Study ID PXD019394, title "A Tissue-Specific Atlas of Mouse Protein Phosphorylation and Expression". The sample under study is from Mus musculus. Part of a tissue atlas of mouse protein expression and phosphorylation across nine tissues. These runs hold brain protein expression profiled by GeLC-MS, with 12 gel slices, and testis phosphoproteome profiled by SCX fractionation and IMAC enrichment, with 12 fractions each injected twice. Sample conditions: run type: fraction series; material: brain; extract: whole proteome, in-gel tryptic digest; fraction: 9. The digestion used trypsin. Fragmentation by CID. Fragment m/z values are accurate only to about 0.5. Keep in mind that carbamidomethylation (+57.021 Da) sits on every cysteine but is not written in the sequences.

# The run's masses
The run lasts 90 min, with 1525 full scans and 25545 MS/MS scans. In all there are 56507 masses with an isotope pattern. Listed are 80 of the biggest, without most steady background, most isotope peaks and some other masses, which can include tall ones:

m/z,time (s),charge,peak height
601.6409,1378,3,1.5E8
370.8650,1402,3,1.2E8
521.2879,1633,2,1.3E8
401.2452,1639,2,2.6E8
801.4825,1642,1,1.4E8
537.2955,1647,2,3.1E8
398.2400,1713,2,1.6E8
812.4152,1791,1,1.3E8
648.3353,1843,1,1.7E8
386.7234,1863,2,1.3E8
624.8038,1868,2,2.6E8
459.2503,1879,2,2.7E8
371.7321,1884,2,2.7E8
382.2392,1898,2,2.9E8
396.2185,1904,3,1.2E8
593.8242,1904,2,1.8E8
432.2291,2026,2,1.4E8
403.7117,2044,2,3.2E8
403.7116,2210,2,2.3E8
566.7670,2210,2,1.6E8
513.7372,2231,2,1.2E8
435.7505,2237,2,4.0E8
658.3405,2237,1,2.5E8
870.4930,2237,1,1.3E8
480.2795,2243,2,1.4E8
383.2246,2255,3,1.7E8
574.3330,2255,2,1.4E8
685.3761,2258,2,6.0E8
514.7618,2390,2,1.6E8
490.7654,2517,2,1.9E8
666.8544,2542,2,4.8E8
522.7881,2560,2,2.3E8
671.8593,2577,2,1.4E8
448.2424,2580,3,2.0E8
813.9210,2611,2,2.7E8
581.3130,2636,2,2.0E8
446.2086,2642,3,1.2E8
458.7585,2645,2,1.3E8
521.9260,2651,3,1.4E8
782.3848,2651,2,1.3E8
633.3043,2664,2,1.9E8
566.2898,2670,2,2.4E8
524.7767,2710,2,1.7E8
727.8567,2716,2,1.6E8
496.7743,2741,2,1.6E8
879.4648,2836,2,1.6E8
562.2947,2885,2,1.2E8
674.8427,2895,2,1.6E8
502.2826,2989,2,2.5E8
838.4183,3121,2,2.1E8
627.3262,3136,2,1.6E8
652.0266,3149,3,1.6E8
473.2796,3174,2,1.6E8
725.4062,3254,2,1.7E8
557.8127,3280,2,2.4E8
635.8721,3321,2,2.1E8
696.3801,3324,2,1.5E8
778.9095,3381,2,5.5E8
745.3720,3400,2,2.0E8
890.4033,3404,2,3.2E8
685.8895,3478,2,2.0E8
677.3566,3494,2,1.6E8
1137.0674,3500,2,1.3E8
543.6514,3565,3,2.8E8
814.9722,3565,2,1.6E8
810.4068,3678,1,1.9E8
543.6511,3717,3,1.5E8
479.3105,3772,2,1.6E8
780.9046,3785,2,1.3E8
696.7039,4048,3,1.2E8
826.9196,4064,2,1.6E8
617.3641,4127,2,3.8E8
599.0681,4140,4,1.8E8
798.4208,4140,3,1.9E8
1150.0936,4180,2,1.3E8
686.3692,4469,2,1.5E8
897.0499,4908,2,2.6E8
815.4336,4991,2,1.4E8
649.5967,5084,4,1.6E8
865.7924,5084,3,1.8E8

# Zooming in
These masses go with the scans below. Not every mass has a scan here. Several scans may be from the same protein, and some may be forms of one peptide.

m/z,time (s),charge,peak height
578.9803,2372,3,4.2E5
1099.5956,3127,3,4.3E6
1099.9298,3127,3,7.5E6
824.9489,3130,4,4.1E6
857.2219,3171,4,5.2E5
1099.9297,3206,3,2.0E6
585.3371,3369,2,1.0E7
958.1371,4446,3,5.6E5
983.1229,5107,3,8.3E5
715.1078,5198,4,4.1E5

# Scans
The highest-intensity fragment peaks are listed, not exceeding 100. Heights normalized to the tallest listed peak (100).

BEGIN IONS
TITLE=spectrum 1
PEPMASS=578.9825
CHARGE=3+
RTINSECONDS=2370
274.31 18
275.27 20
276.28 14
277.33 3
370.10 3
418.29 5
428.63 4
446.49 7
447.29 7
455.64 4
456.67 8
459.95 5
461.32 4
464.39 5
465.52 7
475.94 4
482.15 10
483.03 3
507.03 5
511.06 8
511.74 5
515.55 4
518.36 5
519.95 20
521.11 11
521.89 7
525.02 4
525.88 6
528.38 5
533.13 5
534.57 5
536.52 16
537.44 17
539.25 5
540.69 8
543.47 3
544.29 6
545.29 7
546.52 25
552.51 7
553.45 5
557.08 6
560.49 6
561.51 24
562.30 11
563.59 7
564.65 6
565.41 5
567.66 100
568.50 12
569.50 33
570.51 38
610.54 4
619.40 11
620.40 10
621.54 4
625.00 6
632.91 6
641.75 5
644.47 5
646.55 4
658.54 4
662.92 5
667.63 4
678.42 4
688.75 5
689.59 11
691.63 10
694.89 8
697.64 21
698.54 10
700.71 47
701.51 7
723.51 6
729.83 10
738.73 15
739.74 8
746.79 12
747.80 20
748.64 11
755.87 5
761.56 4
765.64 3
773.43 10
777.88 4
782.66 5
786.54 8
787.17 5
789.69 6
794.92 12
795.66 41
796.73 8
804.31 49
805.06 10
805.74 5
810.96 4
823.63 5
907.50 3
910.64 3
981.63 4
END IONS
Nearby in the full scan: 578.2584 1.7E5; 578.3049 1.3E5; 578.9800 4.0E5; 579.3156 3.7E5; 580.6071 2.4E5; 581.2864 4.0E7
Match: KLVLQN(deam)GAHEVFNHK
Confidence: probable, 90%
From: Quinone oxidoreductase (Cryz, P47199)
Assigned peaks:
545.29 → y4
644.47 → y5 +V
773.43 → y6 +E
981.63 → y8 +AH
519.95 → y9++ +G
747.80 → y13++
804.31 → y14++ +L
536.52 → y14+++
546.52 → b10++
537.44 → b10-H2O++
482.15 → b9++ or y8-H2O++
697.64 → y12++ or b6
794.92 → b14++ or y14-H2O++

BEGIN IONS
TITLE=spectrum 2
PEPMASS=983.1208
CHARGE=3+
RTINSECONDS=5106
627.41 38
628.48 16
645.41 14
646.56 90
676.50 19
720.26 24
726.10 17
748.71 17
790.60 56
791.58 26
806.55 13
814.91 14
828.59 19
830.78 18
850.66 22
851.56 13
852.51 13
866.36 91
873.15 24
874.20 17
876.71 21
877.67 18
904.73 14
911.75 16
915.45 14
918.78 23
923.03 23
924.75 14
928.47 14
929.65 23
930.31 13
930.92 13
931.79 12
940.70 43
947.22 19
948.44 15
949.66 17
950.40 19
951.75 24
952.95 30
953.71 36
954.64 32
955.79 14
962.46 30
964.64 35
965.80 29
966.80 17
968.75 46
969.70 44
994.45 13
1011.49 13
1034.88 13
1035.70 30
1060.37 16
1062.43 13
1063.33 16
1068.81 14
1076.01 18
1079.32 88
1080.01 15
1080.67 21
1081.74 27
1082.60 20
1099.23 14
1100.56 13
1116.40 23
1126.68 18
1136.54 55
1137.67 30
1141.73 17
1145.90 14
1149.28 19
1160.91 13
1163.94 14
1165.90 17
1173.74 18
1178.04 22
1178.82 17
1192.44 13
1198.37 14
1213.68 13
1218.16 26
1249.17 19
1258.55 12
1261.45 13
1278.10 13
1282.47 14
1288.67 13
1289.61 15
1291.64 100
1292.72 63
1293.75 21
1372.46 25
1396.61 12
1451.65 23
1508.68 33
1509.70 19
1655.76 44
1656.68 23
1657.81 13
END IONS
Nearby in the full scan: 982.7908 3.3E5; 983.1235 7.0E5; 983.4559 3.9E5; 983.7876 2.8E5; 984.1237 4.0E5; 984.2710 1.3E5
Match: VGNIEYFGMGGYYGFPLQ(deam)YYPYYGK
Confidence: probable, 90%
From: Sodium/potassium-transporting ATPase subunit beta-1 (Atp1b1, P14094)
Assigned peaks:
627.41 → y5
790.60 → y6 +Y
953.71 → y7 +Y
830.78 → y13++
940.70 → y15++ +GY
968.75 → y16++ +G
1034.88 → y17++ +M
1063.33 → y18++ +G
1136.54 → y19++ +F
1218.16 → y20++ +Y
676.50 → b6
1011.49 → b9 +FGM
1288.67 → b12 +GGY
1451.65 → b13 +Y
1508.68 → b14 +G
1655.76 → b15 +F
828.59 → b15++
1079.32 → b19++
628.48 → y5 isotope
791.58 → y6 isotope
1509.70 → b14 isotope
1656.68 → b15 isotope

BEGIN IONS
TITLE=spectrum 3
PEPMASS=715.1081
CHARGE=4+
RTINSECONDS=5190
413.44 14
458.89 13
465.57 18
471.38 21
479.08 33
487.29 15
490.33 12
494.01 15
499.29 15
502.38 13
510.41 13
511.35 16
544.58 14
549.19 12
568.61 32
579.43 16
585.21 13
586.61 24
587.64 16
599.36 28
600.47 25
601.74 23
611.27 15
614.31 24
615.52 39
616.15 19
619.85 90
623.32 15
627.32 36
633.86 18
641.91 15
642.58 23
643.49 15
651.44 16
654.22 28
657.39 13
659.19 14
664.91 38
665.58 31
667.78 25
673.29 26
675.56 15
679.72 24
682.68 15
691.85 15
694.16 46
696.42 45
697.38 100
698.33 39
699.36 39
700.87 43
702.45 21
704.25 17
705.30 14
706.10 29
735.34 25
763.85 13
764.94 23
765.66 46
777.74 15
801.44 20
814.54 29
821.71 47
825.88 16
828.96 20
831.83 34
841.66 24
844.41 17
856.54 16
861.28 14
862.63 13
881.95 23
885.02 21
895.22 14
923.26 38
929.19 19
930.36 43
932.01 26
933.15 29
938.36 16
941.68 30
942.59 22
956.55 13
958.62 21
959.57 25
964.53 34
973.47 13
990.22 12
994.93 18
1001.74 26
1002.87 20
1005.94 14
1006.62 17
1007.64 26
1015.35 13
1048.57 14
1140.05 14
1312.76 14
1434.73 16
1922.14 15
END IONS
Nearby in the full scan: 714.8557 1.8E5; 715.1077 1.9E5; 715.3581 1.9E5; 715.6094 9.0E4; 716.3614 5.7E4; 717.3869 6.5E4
Match: SPFYVSFLAGCVAGSAAAVAVNPCDVVK isolated at M+1
Confidence: likely, 75%
From: Mitochondrial glutamate carrier 1 (Slc25a22, Q9D6M3), if the peptide is right
Assigned peaks:
930.36 → y8
1001.74 → y9 +A
657.39 → y13++
700.87 → y14++ +S
764.94 → y16++ +AG
923.26 → y19++ +GCV
958.62 → y20++ +A
1015.35 → y21++ +L
941.68 → b8
615.52 → b11++ +AGC
664.91 → b12++ +V
942.59 → b8 isotope
1002.87 → y9 isotope

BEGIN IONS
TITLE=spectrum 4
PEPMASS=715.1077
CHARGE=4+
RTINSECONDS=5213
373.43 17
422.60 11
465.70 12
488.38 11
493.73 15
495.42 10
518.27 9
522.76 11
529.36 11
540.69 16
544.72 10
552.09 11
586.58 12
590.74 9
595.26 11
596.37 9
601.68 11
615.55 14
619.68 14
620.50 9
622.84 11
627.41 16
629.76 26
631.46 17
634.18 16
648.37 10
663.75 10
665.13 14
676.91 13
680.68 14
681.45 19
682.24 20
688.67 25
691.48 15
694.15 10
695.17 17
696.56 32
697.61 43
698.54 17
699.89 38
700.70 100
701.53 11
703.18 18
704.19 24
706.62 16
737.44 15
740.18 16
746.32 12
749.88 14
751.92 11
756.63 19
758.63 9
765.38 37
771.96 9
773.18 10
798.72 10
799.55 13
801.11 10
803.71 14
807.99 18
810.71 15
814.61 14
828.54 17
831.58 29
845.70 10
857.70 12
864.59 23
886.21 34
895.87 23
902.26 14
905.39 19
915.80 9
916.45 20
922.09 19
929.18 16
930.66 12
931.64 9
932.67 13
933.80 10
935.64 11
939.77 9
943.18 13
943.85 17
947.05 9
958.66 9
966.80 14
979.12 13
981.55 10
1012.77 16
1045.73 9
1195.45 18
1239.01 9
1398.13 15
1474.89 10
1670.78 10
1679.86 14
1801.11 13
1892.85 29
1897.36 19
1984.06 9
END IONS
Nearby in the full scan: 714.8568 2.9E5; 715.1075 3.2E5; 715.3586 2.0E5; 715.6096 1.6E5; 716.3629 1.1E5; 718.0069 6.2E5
Match: SPFYVSFLAGCVAGSAAAVAVNPCDVVK isolated at M+1
Confidence: probable, 85%
From: Mitochondrial glutamate carrier 1 (Slc25a22, Q9D6M3)
Assigned peaks:
831.58 → y7
930.66 → y8 +V
700.70 → y14++
765.38 → y16++ +AG
814.61 → y17++ +V
958.66 → y20++ +AGC
495.42 → b4
681.45 → b6 +VS
828.54 → b7 +F
807.99 → b16++
931.64 → y8 isotope

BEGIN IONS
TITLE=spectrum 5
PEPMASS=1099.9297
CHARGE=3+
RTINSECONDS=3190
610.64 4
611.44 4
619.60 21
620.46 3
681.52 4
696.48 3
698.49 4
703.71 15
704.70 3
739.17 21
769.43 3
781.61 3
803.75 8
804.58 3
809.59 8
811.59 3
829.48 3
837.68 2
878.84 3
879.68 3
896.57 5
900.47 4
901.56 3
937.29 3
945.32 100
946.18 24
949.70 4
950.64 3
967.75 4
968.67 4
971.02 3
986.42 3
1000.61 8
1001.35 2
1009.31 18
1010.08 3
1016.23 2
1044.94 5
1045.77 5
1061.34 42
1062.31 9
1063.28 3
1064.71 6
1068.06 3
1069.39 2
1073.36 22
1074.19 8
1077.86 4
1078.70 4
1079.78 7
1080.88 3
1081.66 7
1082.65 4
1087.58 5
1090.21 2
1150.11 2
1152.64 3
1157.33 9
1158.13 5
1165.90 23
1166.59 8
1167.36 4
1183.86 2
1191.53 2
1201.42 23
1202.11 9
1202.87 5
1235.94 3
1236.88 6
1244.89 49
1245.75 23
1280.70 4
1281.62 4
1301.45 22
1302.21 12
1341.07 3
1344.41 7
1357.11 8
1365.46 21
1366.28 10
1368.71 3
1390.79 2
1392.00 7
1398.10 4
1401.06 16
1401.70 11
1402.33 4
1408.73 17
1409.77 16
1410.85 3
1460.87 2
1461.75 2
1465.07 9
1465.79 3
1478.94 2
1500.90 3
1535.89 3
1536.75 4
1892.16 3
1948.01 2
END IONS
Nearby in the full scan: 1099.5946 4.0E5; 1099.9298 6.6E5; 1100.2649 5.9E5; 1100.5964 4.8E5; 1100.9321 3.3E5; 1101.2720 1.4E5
Match: ILAAQAQLSAQGGAQPSVEAPAPPRPTATQLTR isolated at M+1
Confidence: possible, 50%
Other contenders: ILAAQAQLSAQGGAQ(deam)PSVEAPAPPRPTATQLTR (unlikely, 15%); ILAAQAQLSAQGGAQPSVEAPAPPRPTATQ(deam)LTR (unlikely, 10%)
From: Mitochondrial glutamate carrier 1 (Slc25a22, Q9D6M3), if the peptide is right
Assigned peaks (best match):
619.60 → y11++
703.71 → y13++ +PA
739.17 → y14++ +A
803.75 → y15++ +E
945.32 → y18++ +PSV
1009.31 → y19++ +Q
1073.36 → y21++ +GA
1165.90 → y23++ +QG
1201.42 → y24++ +A
1244.89 → y25++ +S
1301.45 → y26++ +L
1365.46 → y27++ +Q
1401.06 → y28++ +A
1465.07 → y29++ +Q
1535.89 → y31++ +AA
696.48 → b7
809.59 → b8 +L
967.75 → b10 +SA
1152.64 → b12 +QG
1280.70 → b14 +GA
1408.73 → b15 +Q
1892.16 → b20
1281.62 → b14 isotope
1409.77 → b15 isotope

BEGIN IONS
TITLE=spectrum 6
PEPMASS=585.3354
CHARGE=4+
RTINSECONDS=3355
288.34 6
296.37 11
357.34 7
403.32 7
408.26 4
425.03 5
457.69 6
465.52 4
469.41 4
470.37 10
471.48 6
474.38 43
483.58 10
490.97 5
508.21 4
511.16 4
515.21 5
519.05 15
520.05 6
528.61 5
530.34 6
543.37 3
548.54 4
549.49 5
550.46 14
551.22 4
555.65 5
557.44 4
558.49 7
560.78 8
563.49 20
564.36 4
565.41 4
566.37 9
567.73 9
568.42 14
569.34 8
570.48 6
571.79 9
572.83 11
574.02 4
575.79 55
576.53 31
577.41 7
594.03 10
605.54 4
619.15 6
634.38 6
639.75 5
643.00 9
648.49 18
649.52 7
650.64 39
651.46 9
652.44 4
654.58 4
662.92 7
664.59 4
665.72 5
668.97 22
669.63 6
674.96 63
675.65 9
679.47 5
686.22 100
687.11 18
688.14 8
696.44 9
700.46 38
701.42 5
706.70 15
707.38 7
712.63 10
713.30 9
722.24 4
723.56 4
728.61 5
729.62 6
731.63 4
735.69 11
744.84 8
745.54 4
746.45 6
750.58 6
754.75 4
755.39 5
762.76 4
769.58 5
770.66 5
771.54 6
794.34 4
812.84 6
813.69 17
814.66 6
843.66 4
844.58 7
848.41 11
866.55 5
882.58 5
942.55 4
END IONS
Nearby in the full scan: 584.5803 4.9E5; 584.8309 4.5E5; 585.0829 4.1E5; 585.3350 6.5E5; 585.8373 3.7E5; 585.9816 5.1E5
Match: VTIPPPSSSVAISNHVTPPPIPK isolated at M+3
Confidence: probable, 95%
From: Adaptin ear-binding coat-associated protein 1 (Necap1, Q9CR95)
Assigned peaks:
357.34 → y3 +IPK
648.49 → y6 +PPP
550.46 → y10++
594.03 → y11++ +S
650.64 → y12++ +I
686.22 → y13++ +A
674.96 → y20+++
712.63 → y21+++ +I
866.55 → b9
519.05 → b11++ +VA
575.79 → b12++ +I
744.84 → b15++ +SNH
566.37 → b12-H2O++
735.69 → y14++ or b15-H2O++
848.41 → y8 or b9-H2O
649.52 → y6 isotope

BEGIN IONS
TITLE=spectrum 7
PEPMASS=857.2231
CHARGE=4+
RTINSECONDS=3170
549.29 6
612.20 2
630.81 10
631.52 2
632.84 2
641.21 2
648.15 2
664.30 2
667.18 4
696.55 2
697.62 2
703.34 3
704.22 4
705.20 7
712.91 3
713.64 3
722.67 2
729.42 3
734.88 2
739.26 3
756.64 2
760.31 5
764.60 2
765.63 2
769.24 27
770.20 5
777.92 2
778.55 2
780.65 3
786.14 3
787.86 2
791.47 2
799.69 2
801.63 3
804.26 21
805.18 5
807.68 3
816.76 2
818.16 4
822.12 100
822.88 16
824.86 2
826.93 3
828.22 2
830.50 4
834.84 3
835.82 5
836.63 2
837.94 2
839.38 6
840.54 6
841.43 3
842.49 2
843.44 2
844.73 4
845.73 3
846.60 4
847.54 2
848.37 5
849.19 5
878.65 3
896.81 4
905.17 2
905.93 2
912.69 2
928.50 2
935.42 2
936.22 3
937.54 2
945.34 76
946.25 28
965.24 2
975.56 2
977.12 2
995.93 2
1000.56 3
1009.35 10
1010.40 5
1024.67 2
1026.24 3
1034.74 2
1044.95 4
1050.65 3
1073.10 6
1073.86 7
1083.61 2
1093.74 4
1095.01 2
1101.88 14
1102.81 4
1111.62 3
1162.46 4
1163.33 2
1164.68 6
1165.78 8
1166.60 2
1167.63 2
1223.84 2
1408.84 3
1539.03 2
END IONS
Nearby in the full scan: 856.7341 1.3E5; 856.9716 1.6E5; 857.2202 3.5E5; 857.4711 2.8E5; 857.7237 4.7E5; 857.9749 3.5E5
Match: KILAAQAQLSAQGGAQPSVEAPAPPRPTATQLTR isolated at M+1
Confidence: possible, 60%
Other contenders: KILAAQAQLSAQGGAQPSVEAPAPPRPTATQ(deam)LTR (unlikely, 15%)
From: Mitochondrial glutamate carrier 1 (Slc25a22, Q9D6M3), if the peptide is right
Assigned peaks (best match):
945.34 → y18++
630.81 → y18+++
1009.35 → y19++ +Q
1101.88 → y22++ +GGA
1165.78 → y23++ +Q
696.55 → b7
937.54 → b9 +QL
1024.67 → b10 +S
1408.84 → b15
769.24 → b16++ +Q

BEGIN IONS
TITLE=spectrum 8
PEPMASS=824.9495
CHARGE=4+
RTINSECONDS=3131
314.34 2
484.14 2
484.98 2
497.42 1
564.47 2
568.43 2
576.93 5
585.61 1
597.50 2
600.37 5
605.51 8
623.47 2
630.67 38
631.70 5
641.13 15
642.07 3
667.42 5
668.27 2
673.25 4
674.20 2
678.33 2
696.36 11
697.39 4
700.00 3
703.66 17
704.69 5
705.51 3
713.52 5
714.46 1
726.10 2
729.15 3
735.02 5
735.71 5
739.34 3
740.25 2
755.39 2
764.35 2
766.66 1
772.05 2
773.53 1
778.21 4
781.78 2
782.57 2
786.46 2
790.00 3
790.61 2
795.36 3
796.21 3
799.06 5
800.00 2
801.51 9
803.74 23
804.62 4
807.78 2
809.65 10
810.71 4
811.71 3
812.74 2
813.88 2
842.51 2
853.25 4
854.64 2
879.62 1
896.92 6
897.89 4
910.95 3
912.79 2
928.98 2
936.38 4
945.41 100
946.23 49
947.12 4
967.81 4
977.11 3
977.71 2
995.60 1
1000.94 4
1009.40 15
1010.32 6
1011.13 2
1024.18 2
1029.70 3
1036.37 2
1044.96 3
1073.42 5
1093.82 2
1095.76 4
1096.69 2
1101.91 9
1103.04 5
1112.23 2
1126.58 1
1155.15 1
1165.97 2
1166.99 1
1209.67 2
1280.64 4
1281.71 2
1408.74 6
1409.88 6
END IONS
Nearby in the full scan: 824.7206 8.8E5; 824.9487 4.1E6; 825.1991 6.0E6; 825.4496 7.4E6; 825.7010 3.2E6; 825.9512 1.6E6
Match: ILAAQAQLSAQGGAQPSVEAPAPPRPTATQLTR
Confidence: confident, 99%
From: Mitochondrial glutamate carrier 1 (Slc25a22, Q9D6M3)
Assigned peaks:
703.66 → y13++
803.74 → y15++ +EA
853.25 → y16++ +V
945.41 → y18++ +PS
630.67 → y18+++
1009.40 → y19++ +Q
1101.91 → y22++ +GGA
801.51 → y24+++ +AQ
568.43 → b6
696.36 → b7 +Q
809.65 → b8 +L
967.81 → b10 +SA
1095.76 → b11 +Q
1209.67 → b13 +GG
1280.64 → b14 +A
641.13 → b14++
1408.74 → b15 +Q
600.37 → y5-H2O
697.39 → b7 isotope
810.71 → b8 isotope
1096.69 → b11 isotope
1281.71 → b14 isotope
1409.88 → b15 isotope

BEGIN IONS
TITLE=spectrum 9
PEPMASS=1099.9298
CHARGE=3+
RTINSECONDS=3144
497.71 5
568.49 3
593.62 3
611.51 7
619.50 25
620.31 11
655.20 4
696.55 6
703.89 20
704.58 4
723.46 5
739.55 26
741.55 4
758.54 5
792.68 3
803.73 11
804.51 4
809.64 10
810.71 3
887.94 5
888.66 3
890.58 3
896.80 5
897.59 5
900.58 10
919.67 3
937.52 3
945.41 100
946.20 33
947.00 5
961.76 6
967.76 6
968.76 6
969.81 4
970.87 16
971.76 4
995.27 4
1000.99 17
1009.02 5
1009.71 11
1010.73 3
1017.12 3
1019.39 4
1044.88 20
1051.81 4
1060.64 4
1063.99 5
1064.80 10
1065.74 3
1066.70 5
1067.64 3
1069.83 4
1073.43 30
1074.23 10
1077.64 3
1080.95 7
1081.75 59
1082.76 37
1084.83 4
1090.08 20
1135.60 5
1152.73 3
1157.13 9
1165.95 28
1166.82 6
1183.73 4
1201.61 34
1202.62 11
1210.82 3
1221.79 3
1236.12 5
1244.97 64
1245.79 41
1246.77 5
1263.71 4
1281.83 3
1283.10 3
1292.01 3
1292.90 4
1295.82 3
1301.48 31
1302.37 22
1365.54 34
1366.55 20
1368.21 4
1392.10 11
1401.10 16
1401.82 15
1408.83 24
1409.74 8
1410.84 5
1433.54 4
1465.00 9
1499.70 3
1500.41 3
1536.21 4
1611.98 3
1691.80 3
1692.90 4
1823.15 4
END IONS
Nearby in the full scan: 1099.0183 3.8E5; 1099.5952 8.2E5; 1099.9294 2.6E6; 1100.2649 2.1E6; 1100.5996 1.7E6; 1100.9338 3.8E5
Against scan 8, the neutral mass is about 1.00 Da heavier. Recurring here: that scan's b6, b7, b8, b10, b15, y13++, y18++ and y19++.
Match: ILAAQAQLSAQGGAQPSVEAPAPPRPTATQ(deam)LTR
Confidence: possible, 60%
Other contenders: ILAAQAQLSAQGGAQ(deam)PSVEAPAPPRPTATQLTR (unlikely, 5%)
From: Mitochondrial glutamate carrier 1 (Slc25a22, Q9D6M3), if the peptide is right
Assigned peaks (best match):
619.50 → y5
888.66 → y8 +PTA
1044.88 → y9 +R
703.89 → y13++
739.55 → y14++ +A
945.41 → y18++
1009.71 → y19++ +Q
1073.43 → y21++ +GA
1201.61 → y24++ +AQG
1244.97 → y25++ +S
1301.48 → y26++ +L
1365.54 → y27++ +Q
1401.10 → y28++ +A
568.49 → b6
696.55 → b7 +Q
809.64 → b8 +L
967.76 → b10 +SA
1152.73 → b12 +QG
1408.83 → b15 +GAQ
1221.79 → y11-NH3
1064.80 → y21-H2O++
1157.13 → y23-H2O++
620.31 → y5 isotope
810.71 → b8 isotope
1409.74 → b15 isotope

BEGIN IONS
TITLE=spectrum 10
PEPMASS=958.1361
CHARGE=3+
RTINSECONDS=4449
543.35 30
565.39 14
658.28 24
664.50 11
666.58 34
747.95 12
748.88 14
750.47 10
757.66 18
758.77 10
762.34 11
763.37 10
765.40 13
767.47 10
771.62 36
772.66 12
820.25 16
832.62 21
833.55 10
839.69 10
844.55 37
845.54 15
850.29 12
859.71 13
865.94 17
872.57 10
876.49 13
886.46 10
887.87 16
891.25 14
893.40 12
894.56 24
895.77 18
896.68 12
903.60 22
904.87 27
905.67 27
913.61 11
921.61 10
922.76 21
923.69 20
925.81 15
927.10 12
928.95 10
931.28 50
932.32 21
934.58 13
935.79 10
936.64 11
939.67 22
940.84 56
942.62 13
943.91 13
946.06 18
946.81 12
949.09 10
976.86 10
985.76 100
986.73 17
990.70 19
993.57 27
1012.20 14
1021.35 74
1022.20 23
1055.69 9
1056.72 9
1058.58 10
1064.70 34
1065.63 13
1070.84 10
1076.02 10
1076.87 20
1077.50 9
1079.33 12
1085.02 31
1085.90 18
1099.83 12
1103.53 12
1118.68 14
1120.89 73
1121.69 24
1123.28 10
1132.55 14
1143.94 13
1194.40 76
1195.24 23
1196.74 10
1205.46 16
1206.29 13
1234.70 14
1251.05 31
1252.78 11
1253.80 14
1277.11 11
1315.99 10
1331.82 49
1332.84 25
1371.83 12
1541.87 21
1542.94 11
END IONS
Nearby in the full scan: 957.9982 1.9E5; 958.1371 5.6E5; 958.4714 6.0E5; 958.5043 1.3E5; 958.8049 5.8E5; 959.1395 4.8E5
Match: VSGELFAQAPVEQYPGIAVETVTDSSR, carrying a sodium ion in place of a proton (+21.982 Da) at an undetermined site
Confidence: probable, 90%
From: Adaptin ear-binding coat-associated protein 1 (Necap1, Q9CR95)
Assigned peaks:
565.39 → y5
664.50 → y6 +V
765.40 → y7 +T
894.56 → y8 +E
993.57 → y9 +V
1064.70 → y10 +A
1234.70 → y12 +GI
1331.82 → y13 +P
666.58 → y13++
747.95 → y14++ +Y
985.76 → y18++
1021.35 → y19++ +A
1085.02 → y20++ +Q
1120.89 → y21++ +A
1194.40 → y22++ +F
1251.05 → y23++ +L
832.62 → b8
903.60 → b9 +A
1541.87 → b14
771.62 → b14++
820.25 → b15++ +P
940.84 → b18++ +GIA
1205.46 → b23++
876.49 → y8-H2O
833.55 → b8 isotope
1065.63 → y10 isotope
1332.84 → y13 isotope
1542.94 → b14 isotope

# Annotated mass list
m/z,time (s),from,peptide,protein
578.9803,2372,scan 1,KLVLQN(deam)GAHEVFNHK,Cryz
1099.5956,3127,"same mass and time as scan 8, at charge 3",ILAAQAQLSAQGGAQPSVEAPAPPRPTATQLTR,Slc25a22
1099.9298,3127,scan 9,ILAAQAQLSAQGGAQPSVEAPAPPRPTATQ(deam)LTR (uncertain),"Slc25a22, if the peptide is right"
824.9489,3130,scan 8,ILAAQAQLSAQGGAQPSVEAPAPPRPTATQLTR,Slc25a22
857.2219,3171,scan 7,KILAAQAQLSAQGGAQPSVEAPAPPRPTATQLTR isolated at M+1 (uncertain),"Slc25a22, if the peptide is right"
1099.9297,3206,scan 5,ILAAQAQLSAQGGAQPSVEAPAPPRPTATQLTR isolated at M+1 (uncertain),"Slc25a22, if the peptide is right"
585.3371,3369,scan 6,VTIPPPSSSVAISNHVTPPPIPK isolated at M+3,Necap1
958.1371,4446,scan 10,VSGELFAQAPVEQYPGIAVETVTDSSR with a sodium ion in place of a proton (+21.982 Da); the site is not settled,Necap1
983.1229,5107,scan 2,VGNIEYFGMGGYYGFPLQ(deam)YYPYYGK,Atp1b1
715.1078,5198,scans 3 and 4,SPFYVSFLAGCVAGSAAAVAVNPCDVVK isolated at M+1,Slc25a22

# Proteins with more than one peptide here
- Scans 4 and 8: 2 peptides of Mitochondrial glutamate carrier 1 (Slc25a22, Q9D6M3). These scans cover residues 143-175 and 223-250 of its 323 residues. Scans 3, 5, 7 and 9 may belong here too.
- Scans 6 and 10: 2 peptides of Adaptin ear-binding coat-associated protein 1 (Necap1, Q9CR95). These scans cover residues 64-90 and 195-217 of its 275 residues.